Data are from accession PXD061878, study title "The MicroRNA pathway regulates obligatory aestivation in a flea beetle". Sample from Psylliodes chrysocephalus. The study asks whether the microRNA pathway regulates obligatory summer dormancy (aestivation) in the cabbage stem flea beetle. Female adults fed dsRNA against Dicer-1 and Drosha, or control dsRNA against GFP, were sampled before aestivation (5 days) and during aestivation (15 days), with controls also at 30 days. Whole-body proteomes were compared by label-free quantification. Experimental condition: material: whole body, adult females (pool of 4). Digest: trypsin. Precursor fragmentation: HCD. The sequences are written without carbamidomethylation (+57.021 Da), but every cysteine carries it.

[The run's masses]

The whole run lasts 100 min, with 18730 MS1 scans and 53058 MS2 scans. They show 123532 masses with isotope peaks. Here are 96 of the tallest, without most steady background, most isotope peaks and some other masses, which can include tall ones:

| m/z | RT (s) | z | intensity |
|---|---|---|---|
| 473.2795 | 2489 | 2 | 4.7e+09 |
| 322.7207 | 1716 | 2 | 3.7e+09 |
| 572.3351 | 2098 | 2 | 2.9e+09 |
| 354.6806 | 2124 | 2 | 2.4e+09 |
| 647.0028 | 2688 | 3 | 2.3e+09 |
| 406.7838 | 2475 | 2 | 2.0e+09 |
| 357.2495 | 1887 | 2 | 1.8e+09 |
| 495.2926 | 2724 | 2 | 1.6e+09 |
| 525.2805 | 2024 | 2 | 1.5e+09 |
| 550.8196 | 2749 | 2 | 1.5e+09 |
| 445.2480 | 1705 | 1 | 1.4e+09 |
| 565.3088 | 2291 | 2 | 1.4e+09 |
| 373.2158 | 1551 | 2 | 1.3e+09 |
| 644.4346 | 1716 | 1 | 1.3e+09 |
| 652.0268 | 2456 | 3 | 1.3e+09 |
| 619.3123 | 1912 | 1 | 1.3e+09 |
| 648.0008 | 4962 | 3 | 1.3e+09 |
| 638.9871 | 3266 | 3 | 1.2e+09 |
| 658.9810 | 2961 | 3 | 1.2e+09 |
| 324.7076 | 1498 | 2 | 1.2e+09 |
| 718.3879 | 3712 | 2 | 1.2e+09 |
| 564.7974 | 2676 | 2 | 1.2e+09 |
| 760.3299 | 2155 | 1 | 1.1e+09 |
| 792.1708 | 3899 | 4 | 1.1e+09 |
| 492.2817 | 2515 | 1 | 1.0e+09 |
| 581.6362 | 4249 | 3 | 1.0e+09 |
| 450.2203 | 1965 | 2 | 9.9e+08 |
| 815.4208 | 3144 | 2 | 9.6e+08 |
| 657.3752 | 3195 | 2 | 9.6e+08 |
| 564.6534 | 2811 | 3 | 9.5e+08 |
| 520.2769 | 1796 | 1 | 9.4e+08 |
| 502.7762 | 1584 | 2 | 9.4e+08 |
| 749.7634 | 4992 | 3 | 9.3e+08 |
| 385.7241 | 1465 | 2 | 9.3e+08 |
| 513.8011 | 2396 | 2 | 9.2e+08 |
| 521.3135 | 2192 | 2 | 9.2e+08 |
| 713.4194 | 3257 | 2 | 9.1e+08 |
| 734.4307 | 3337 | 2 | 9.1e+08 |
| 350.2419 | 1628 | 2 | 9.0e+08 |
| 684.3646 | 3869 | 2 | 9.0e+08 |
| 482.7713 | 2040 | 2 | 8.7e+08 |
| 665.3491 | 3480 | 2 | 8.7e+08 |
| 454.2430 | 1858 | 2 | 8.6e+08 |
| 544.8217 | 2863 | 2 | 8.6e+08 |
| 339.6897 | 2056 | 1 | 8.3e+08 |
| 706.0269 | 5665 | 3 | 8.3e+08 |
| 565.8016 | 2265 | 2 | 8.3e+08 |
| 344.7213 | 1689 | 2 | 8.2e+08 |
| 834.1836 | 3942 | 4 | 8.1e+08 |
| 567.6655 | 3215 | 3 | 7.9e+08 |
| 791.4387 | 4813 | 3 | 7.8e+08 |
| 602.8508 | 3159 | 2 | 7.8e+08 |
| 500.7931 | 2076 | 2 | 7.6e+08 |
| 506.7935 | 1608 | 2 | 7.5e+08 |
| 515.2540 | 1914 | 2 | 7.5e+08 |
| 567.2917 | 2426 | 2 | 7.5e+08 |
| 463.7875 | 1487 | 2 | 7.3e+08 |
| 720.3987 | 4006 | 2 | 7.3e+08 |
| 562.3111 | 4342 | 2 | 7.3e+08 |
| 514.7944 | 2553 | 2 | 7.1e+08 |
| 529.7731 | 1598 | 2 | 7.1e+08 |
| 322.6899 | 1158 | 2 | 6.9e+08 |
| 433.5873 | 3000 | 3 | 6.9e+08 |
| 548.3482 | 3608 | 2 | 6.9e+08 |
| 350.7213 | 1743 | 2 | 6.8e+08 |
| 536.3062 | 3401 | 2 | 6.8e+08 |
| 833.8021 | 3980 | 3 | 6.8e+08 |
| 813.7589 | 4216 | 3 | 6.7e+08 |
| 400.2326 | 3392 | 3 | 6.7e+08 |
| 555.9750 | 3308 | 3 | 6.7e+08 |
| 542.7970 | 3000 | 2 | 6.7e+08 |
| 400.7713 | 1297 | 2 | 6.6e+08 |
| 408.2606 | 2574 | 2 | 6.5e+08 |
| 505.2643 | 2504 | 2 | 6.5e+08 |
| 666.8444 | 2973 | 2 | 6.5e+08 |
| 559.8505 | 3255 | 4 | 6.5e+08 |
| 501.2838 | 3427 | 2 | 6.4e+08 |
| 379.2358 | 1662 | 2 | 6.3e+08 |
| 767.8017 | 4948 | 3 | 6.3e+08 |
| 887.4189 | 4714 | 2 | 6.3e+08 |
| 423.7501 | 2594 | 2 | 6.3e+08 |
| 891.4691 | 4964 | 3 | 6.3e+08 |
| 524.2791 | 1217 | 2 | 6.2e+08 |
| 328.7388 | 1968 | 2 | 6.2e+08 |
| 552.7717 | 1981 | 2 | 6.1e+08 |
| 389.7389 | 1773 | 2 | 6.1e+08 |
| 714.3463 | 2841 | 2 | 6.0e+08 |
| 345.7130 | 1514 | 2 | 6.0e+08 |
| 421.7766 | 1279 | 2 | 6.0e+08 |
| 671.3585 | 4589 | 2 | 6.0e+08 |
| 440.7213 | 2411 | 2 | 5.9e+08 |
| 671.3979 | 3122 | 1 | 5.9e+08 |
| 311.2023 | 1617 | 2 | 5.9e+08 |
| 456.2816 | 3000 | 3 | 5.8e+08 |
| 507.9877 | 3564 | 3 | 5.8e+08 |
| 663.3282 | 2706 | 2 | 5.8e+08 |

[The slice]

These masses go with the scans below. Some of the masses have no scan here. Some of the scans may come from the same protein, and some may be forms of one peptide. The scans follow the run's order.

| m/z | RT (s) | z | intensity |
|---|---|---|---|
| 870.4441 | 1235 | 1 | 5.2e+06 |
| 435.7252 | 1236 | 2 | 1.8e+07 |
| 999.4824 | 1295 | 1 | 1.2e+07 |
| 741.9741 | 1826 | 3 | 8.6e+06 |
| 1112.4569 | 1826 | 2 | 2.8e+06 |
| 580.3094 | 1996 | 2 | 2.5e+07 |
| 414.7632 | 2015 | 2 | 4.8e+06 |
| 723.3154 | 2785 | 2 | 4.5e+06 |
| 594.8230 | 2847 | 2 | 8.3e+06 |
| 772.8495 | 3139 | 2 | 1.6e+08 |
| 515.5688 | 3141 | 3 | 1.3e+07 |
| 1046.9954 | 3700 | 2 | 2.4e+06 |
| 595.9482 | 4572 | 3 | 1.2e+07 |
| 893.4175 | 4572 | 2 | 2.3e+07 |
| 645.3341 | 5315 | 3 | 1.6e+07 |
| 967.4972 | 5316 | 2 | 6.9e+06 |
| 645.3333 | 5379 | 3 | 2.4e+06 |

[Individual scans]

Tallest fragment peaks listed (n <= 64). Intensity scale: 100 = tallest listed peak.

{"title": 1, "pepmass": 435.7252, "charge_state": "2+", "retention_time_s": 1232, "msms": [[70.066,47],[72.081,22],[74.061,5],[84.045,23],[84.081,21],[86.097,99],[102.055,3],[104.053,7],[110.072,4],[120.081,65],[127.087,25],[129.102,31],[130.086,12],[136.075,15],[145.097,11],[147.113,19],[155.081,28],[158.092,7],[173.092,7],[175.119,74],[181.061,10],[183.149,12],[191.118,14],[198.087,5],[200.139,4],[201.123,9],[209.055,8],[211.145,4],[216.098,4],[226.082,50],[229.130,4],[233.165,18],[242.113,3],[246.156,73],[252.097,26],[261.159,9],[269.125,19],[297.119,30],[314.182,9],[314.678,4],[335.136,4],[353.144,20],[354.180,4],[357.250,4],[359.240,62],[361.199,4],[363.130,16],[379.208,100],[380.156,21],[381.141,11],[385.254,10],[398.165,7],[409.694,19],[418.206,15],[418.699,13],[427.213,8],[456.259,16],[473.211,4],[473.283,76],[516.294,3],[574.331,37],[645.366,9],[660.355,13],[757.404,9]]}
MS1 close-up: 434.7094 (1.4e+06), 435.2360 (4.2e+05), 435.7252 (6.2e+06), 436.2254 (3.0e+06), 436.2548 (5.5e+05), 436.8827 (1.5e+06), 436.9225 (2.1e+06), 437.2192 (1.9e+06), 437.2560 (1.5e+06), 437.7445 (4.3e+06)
Assignments:
mz,ion
74.061,imm T
84.045,a1
86.097,imm L/I
145.097,internal AT-CO
155.081,internal AT-H2O
158.092,y1-NH3
173.092,internal AT
175.119,y1
198.087,a2
209.055,b2-NH3
216.098,internal TN
226.082,b2
229.130,y2-NH3
246.156,y2
269.125,a3
297.119,b3
314.182,y6-H2O 2+
359.240,y3
380.156,b4-H2O
381.141,b4-NH3
398.165,b4
427.213,parent-NH3 2+
456.259,y4-NH3
473.283,y4
574.331,y5
645.366,y6
Leading candidate: (pyro)-QNATNLAR
Estimated confidence: 99%

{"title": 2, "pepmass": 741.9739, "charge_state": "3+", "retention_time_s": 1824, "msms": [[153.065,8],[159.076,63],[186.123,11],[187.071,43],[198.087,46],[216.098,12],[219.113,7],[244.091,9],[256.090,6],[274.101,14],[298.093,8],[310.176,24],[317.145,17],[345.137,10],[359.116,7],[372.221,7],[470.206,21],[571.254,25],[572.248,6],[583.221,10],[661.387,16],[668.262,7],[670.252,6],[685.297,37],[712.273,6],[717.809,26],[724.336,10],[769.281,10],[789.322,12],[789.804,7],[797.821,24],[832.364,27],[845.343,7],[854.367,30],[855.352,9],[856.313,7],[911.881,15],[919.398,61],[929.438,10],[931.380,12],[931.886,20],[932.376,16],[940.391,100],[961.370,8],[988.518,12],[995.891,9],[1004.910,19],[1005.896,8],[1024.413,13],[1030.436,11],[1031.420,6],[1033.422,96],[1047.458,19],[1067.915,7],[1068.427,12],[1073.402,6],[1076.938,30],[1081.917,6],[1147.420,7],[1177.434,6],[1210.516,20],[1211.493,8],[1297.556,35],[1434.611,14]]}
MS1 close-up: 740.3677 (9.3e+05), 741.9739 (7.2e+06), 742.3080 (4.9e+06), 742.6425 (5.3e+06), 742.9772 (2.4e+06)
Assignments:
mz,ion
159.076,b2
187.071,internal GE
198.087,b3-H2O
216.098,b3
244.091,internal GEG
310.176,y2
317.145,a4
345.137,b4
470.206,y3
571.254,y4
685.297,y5
717.809,y11 2+
797.821,y12 2+
832.364,y6
854.367,y13 2+
911.881,y14 2+
919.398,y7
931.380,y15-H2O 2+
931.886,y15-H2O 2+ isotope
940.391,y15 2+
1004.910,y16 2+
1024.413,y17-H2O 2+
1030.436,y8-NH3
1033.422,y17 2+
1047.458,y8
1068.427,y18-NH3 2+
1076.938,y18 2+
1210.516,y9
1297.556,y10
1434.611,y11
Leading candidate: ASGEGDLCHSYQSFNTCYK
Estimated confidence: 99%

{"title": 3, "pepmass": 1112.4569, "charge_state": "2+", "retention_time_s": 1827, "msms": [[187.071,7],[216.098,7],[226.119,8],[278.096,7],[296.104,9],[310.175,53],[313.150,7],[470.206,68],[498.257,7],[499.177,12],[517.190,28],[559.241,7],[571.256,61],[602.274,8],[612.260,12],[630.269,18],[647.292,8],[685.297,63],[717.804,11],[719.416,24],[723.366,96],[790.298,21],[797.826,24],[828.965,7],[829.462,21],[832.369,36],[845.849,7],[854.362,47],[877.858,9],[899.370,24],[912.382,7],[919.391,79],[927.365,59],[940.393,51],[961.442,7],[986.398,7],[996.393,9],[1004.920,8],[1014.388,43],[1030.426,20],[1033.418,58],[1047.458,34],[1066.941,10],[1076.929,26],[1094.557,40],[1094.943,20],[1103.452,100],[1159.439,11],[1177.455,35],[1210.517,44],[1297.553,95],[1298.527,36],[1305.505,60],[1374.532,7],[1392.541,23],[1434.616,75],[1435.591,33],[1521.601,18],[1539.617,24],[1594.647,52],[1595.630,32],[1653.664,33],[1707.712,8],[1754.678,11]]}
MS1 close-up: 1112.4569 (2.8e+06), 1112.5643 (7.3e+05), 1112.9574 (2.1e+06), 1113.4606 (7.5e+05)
Same neutral mass as scan 2, in a different charge state and at about the same time. The peaks in common include that scan's y11, y11 2+, y12 2+, y13 2+, y15 2+, y16 2+, y17 2+ and y18 2+.
Assignments:
mz,ion
187.071,internal GE
216.098,b3
310.175,y2
470.206,y3
499.177,b6-H2O
517.190,b6
571.256,y4
602.274,a7
612.260,b7-H2O
630.269,b7
685.297,y5
717.804,y11 2+
790.298,b8
797.826,y12 2+
832.369,y6
845.849,y13-NH3 2+
854.362,y13 2+
877.858,b16 2+
899.370,a9
919.391,y7
927.365,b9
940.393,y15 2+
986.398,a10
996.393,b10-H2O
1004.920,y16 2+
1014.388,b10
1030.426,y8-NH3
1033.418,y17 2+
1047.458,y8
1076.929,y18 2+
1103.452,parent-H2O 2+
1159.439,b11-H2O
1177.455,b11
1210.517,y9
1297.553,y10
1305.505,b12
1374.532,b13-H2O
1392.541,b13
1434.616,y11
1521.601,b14-H2O
1539.617,b14
1594.647,y12
1653.664,b15
1707.712,y13
1754.678,b16
Leading candidate: ASGEGDLCHSYQSFNTCYK
Estimated confidence: 99%

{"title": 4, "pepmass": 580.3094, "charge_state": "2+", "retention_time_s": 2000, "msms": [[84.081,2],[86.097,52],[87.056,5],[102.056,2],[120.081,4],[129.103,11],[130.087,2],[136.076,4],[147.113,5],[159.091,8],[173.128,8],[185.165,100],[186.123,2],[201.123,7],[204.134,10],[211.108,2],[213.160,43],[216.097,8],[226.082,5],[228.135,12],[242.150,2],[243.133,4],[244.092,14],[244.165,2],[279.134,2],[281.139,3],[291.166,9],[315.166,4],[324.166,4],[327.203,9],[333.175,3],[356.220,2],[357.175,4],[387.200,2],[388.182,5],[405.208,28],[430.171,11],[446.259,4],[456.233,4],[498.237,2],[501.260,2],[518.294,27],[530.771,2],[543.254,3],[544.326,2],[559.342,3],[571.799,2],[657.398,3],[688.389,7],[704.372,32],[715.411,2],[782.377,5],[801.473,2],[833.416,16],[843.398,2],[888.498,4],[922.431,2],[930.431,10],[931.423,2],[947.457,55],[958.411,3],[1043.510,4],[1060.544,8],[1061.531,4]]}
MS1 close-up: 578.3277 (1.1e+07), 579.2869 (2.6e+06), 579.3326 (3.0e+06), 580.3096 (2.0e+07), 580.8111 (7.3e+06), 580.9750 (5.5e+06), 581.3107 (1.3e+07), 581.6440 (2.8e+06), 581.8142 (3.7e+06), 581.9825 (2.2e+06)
Assignments:
mz,ion
84.081,imm K-NH3
86.097,imm L/I
87.056,imm N
102.056,imm E
129.103,y1-H2O
130.087,y1-NH3
147.113,y1
159.091,imm W
185.165,a2
186.123,y2-H2O
204.134,y2
213.160,b2
216.097,internal NE-CO
226.082,internal NE-H2O
228.135,internal LN
244.092,internal NE
291.166,y3
315.166,internal INS
327.203,b3
357.175,internal LNE
387.200,y4-H2O
388.182,y4-NH3
405.208,y4
430.171,internal NEW
518.294,y5
530.771,y9 2+
543.254,internal LNEW
571.799,parent-NH3 2+
704.372,y6
833.416,y7
930.431,y8-NH3
947.457,y8
1043.510,y9-NH3
1060.544,y9
Leading candidate: VLNEWINSGK
Estimated confidence: 99%
Further peaks fit a co-eluting peptide: VSHVSTGGGASLELLEGK (3+, m/z 580.98): b3 324.166, y3 333.175, y4 446.259, y5 559.342, y6 688.389, b9 782.377, y7 801.473, y8 888.498

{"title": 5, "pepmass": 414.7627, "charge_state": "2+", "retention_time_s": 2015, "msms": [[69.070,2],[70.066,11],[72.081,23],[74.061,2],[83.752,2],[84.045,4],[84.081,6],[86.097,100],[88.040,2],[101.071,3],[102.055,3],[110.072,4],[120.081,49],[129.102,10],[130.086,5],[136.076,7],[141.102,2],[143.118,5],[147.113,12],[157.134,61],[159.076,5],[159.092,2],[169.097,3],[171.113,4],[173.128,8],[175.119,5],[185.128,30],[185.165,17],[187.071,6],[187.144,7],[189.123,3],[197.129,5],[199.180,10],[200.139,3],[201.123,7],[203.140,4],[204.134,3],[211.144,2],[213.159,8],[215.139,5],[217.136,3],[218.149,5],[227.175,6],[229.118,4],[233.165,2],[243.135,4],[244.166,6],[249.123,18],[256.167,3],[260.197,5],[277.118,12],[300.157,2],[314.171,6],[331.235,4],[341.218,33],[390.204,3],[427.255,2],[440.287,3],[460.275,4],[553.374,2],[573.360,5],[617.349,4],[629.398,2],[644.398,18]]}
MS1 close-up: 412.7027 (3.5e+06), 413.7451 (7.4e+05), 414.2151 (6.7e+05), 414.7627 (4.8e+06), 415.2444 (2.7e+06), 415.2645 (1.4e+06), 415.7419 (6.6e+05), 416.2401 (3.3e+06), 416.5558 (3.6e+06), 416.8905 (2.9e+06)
Assignments:
mz,ion
84.045,imm E-H2O
84.081,imm K-NH3
86.097,imm L/I
102.055,imm E
129.102,y1-H2O
130.086,y1-NH3
147.113,y1
157.134,a2
185.128,b2
200.139,y2-H2O
201.123,y2-NH3
215.139,internal LE-CO
218.149,y2
243.135,internal LE
256.167,b3
314.171,internal ALE
331.235,y3
427.255,internal LALE
460.275,y4
573.360,y5
644.398,y6
Leading candidate: ALALELAK
Estimated confidence: 98%
Further peaks fit a co-eluting peptide: FELVPPK (2+, m/z 415.24): y2 244.166, b2 277.118, y3 341.218, b3 390.204, y4 440.287, y5 553.374

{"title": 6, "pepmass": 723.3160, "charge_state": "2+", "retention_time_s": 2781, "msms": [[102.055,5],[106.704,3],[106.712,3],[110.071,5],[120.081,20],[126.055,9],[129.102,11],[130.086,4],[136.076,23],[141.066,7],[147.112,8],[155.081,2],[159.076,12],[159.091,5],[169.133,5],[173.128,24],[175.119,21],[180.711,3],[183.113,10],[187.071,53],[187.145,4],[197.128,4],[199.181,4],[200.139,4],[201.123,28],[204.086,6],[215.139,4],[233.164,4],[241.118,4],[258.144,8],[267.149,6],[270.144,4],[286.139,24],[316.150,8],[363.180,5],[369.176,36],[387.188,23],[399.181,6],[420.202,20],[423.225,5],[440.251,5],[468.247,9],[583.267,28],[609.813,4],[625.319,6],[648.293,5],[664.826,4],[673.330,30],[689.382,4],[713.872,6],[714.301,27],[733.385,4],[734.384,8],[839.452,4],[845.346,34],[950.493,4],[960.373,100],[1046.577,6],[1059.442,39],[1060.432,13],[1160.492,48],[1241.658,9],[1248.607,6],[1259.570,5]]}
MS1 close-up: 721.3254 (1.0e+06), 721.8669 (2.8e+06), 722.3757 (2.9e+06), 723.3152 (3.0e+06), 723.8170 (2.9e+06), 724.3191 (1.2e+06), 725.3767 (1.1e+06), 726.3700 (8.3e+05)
Assignments:
mz,ion
102.055,imm E
136.076,imm Y
159.076,a2
173.128,internal VT-CO
175.119,y1
183.113,internal VT-H2O
187.071,b2
201.123,internal VT
258.144,a3
286.139,b3
316.150,internal TVD
363.180,y3
369.176,b4-H2O
387.188,b4
420.202,y4
468.247,b5-H2O
583.267,y5
714.301,y6
845.346,y7
960.373,y8
1059.442,y9
1160.492,y10
Leading candidate: GEVTVDMMYGGMR
Estimated confidence: 99%

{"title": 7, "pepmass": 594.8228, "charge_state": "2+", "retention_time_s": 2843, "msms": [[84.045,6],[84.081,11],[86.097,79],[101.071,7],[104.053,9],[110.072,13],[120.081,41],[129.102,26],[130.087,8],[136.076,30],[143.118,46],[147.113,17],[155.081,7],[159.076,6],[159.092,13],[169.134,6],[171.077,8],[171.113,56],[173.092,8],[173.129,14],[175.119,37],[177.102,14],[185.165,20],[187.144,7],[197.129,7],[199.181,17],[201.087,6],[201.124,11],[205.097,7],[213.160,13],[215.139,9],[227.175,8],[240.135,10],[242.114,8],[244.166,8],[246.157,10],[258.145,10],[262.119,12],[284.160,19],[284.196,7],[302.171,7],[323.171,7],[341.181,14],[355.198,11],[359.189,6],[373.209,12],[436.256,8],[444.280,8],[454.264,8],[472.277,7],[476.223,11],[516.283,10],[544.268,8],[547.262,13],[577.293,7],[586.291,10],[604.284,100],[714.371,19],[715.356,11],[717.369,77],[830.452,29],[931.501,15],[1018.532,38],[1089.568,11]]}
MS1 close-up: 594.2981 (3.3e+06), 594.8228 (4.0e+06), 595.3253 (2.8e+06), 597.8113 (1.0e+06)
Assignments:
mz,ion
86.097,imm L/I
143.118,a2
159.076,internal AS
159.092,imm W
171.113,b2
175.119,y1
187.144,internal TL-CO
197.129,internal TL-H2O
199.181,internal LL-CO
215.139,internal TL
227.175,internal LL
240.135,b3-H2O
258.145,b3
284.160,internal STL-H2O
284.196,internal LLG
302.171,internal STL
341.181,b4-H2O
359.189,b4
373.209,internal ASTL
444.280,a5
454.264,b5-H2O
472.277,b5
476.223,y3
547.262,y4
604.284,y5
717.369,y6
830.452,y7
931.501,y8
1018.532,y9
1089.568,y10
Leading candidate: VASTLLGAWDR
Estimated confidence: 99%

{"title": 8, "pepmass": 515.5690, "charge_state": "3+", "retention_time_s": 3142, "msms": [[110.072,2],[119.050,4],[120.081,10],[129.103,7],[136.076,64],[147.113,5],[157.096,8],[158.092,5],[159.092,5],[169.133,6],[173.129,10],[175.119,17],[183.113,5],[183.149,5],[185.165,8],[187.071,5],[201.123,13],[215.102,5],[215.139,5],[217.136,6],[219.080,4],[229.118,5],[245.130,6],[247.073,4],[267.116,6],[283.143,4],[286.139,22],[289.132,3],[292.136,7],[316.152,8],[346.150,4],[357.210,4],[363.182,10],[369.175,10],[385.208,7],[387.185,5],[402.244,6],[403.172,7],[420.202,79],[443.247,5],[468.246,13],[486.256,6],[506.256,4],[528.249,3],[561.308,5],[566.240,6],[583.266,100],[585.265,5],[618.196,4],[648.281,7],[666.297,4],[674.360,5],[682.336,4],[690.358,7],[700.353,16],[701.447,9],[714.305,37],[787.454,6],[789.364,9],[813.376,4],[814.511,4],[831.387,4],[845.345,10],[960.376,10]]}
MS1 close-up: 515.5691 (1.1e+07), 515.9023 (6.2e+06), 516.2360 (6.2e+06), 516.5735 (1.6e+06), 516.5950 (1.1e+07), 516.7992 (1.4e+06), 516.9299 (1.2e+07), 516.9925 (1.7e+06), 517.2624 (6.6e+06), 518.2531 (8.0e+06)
Relative to scan 6, the neutral mass is about 99.07 Da heavier. Recurring here: that scan's y1, y3, y4, y5, y6, y7 and y8. Shifted by that mass: that scan's b2 to 286.139 (b3 here), b3 to 385.208 (b4 here), b4 to 486.256 (b5 here).
Assignments:
mz,ion
129.103,a2
136.076,imm Y
157.096,b2
158.092,y1-NH3
173.129,internal VT-CO
175.119,y1
183.113,internal VT-H2O
187.071,internal GE
201.123,internal VT
215.102,internal VD
219.080,internal DM-CO
229.118,internal EV
247.073,internal DM
286.139,b3
289.132,y2-NH3
292.136,y5 2+
316.152,internal TVD
346.150,y3-NH3
357.210,a4
363.182,y3
385.208,b4
387.185,internal GEVT
403.172,y4-NH3
420.202,y4
468.246,b5-H2O
486.256,b5
566.240,y5-NH3
583.266,y5
682.336,b7-H2O
700.353,b7
714.305,y6
813.376,b8-H2O
831.387,b8
845.345,y7
960.376,y8
Leading candidate: VGEVTVDMMYGGMR
Estimated confidence: 99%

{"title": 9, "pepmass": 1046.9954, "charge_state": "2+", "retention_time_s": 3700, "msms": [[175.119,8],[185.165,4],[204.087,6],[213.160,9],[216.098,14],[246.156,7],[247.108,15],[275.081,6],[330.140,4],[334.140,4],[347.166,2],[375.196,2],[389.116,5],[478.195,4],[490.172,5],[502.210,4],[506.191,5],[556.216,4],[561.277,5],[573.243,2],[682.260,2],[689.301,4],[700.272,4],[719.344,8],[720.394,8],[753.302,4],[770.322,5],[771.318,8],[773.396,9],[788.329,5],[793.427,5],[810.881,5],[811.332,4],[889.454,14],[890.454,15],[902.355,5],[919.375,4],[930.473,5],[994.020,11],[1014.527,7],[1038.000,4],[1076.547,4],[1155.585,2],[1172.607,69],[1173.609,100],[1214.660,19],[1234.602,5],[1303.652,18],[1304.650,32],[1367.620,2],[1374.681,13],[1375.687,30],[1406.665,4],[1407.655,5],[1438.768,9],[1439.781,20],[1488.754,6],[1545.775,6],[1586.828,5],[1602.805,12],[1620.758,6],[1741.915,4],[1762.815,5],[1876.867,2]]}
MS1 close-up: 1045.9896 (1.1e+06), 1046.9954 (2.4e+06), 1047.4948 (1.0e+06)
Assignments:
mz,ion
175.119,y1
216.098,b2
246.156,y2
275.081,internal CGG
330.140,b3
375.196,y3
490.172,b4
561.277,y4
700.272,b7-NH3
719.344,y6
770.322,b8-H2O
771.318,b8-NH3
788.329,b8
889.454,y8
890.454,y8 isotope
902.355,b9-NH3
919.375,b9
1155.585,y11-NH3
1172.607,y11
1173.609,y11 isotope
1303.652,y12
1304.650,y12 isotope
1374.681,y13
1375.687,y13 isotope
Leading candidate: SQNCGGLAMPSVGLGTWEAR isolated at M+2
Estimated confidence: 99%

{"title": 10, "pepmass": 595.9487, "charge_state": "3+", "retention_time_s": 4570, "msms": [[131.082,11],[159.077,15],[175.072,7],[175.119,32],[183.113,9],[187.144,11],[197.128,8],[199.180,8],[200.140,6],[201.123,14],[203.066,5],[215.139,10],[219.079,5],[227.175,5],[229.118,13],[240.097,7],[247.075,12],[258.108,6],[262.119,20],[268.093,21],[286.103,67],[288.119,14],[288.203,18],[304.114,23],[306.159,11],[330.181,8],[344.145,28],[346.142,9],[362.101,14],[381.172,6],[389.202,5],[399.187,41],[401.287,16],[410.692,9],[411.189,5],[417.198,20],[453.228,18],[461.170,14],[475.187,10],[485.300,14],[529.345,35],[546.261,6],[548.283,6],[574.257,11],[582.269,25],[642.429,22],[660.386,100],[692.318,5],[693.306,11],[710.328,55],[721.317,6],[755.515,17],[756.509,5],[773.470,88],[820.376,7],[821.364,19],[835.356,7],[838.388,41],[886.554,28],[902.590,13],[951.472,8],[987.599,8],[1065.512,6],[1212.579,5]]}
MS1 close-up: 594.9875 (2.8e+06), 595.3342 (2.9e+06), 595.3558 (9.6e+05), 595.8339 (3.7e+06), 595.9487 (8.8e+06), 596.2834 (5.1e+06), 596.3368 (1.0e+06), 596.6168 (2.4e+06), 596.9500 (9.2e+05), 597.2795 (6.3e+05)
Assignments:
mz,ion
175.119,y1
201.123,a2
229.118,b2
306.159,y2
344.145,b3
346.142,internal DMV
362.101,internal DDM
410.692,y6-H2O 2+
453.228,y3
461.170,internal DDMV
475.187,b4
546.261,a5
574.257,b5
582.269,y4
692.318,y5-H2O
693.306,y5-NH3
710.328,y5
721.317,b6
820.376,y6-H2O
821.364,y6-NH3
838.388,y6
951.472,y7
1065.512,y8
1212.579,y9
Leading candidate: LDDMVFNIQQEFMR
Estimated confidence: 99%

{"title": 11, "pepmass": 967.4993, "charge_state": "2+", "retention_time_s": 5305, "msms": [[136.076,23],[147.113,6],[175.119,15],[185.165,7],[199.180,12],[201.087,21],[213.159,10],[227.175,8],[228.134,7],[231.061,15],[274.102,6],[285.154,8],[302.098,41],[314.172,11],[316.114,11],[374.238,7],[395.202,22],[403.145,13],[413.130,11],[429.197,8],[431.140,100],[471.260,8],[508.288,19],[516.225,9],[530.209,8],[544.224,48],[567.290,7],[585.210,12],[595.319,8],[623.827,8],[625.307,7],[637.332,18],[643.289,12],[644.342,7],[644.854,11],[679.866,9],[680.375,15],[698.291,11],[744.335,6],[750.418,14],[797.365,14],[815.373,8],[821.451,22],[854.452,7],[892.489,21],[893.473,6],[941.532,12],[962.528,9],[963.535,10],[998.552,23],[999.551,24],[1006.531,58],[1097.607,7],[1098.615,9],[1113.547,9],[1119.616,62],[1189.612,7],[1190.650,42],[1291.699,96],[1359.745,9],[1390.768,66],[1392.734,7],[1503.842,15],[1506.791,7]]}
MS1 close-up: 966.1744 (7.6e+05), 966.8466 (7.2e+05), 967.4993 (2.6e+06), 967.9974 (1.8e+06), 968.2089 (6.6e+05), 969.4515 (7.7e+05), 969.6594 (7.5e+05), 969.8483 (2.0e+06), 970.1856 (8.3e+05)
Assignments:
mz,ion
136.076,imm Y
175.119,y1
185.165,internal IV-CO
201.087,internal AE
213.159,internal IV
228.134,internal LN
231.061,b2
274.102,a3
302.098,b3
314.172,internal AEI
316.114,internal DAE
395.202,y3
403.145,a4
413.130,b4-H2O
429.197,internal DAEI
431.140,b4
508.288,y4
544.224,b5
637.332,y5
643.289,b6
744.335,b7
750.418,y6
797.365,b8-H2O
815.373,b8
821.451,y7
892.489,y8
1006.531,y9
1113.547,b11
1119.616,y10
1190.650,y11
1291.699,y12
1390.768,y13
1503.842,y14
Leading candidate: DDAEIVTALNAALELGYR
Estimated confidence: 99%

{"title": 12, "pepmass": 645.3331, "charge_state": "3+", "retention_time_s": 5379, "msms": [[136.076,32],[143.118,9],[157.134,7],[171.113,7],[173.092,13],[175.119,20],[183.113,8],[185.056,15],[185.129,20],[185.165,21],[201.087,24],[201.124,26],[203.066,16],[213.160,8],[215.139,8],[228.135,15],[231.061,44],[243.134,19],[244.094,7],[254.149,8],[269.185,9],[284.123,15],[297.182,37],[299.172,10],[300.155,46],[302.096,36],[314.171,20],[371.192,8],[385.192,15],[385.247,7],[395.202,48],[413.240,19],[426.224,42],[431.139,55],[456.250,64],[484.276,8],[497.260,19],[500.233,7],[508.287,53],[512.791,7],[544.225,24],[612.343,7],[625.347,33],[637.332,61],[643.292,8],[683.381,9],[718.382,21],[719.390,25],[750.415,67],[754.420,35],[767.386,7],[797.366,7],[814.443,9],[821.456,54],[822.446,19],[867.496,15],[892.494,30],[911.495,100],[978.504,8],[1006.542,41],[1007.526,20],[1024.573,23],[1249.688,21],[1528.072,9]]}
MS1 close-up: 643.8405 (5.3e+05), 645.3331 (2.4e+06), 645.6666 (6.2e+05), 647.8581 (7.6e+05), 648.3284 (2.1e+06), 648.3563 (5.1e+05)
The same neutral mass as scan 11, at another charge. The peaks in common include scan 11's y1, y3, y4, y5, y6, y7, y8 and y9.
Assignments:
mz,ion
136.076,imm Y
175.119,y1
203.066,a2
231.061,b2
299.172,internal ALN
300.155,internal ELG
302.096,b3
314.171,internal AEI
385.247,internal IVTA
395.202,y3
413.240,internal AEIV
431.139,b4
508.287,y4
544.225,b5
637.332,y5
643.292,b6
750.415,y6
797.366,b8-H2O
821.456,y7
892.494,y8
1006.542,y9
Leading candidate: DDAEIVTALNAALELGYR
Estimated confidence: 99%

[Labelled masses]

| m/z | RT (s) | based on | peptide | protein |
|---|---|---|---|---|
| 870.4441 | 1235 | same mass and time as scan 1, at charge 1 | (pyro)-QNATNLAR | Mitochondrial-processing peptidase subunit beta (A0A9P0CSJ0) |
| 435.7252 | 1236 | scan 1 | (pyro)-QNATNLAR | Mitochondrial-processing peptidase subunit beta (A0A9P0CSJ0) |
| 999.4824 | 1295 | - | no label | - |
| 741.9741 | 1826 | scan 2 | ASGEGDLCHSYQSFNTCYK | Mitochondrial-processing peptidase subunit beta (A0A9P0CSJ0) |
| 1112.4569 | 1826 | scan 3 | ASGEGDLCHSYQSFNTCYK | Mitochondrial-processing peptidase subunit beta (A0A9P0CSJ0) |
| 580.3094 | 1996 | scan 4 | VLNEWINSGK | NADP-dependent oxidoreductase domain-containing protein (A0A9P0G7Y2) |
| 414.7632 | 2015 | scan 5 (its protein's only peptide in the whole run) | ALALELAK | Uncharacterized protein (A0A9P0CPL1) (rests on one peptide) |
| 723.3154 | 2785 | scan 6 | GEVTVDMMYGGMR | Citrate synthase (A0A9P0CYN4) |
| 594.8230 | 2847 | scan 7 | VASTLLGAWDR | Mitochondrial-processing peptidase subunit beta (A0A9P0CSJ0) |
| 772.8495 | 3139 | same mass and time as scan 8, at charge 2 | VGEVTVDMMYGGMR | Citrate synthase (A0A9P0CYN4) |
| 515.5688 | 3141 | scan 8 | VGEVTVDMMYGGMR | Citrate synthase (A0A9P0CYN4) |
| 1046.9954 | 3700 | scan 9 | SQNCGGLAMPSVGLGTWEAR isolated at M+2 | NADP-dependent oxidoreductase domain-containing protein (A0A9P0G7Y2) |
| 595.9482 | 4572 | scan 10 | LDDMVFNIQQEFMR | Mitochondrial-processing peptidase subunit beta (A0A9P0CSJ0) |
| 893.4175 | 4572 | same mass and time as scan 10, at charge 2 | LDDMVFNIQQEFMR | Mitochondrial-processing peptidase subunit beta (A0A9P0CSJ0) |
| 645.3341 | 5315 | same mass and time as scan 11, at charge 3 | DDAEIVTALNAALELGYR | NADP-dependent oxidoreductase domain-containing protein (A0A9P0G7Y2) |
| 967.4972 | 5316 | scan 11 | DDAEIVTALNAALELGYR | NADP-dependent oxidoreductase domain-containing protein (A0A9P0G7Y2) |
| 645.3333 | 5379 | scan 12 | DDAEIVTALNAALELGYR | NADP-dependent oxidoreductase domain-containing protein (A0A9P0G7Y2) |

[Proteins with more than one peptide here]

- Scans 1, 2, 3, 7 and 10: 4 peptides of Mitochondrial-processing peptidase subunit beta (PSYICH_LOCUS8300, A0A9P0CSJ0). These scans cover residues 304-314, 321-347 and 363-376 of its 430 residues.
- Scans 4, 9, 11 and 12: 3 peptides of NADP-dependent oxidoreductase domain-containing protein (PSYICH_LOCUS2771, A0A9P0G7Y2). These scans cover residues 4-41 and 58-67 of its 211 residues.
- Scans 6 and 8: 2 peptides of Citrate synthase (PSYICH_LOCUS8557, A0A9P0CYN4). These scans cover residues 63-76 of its 467 residues.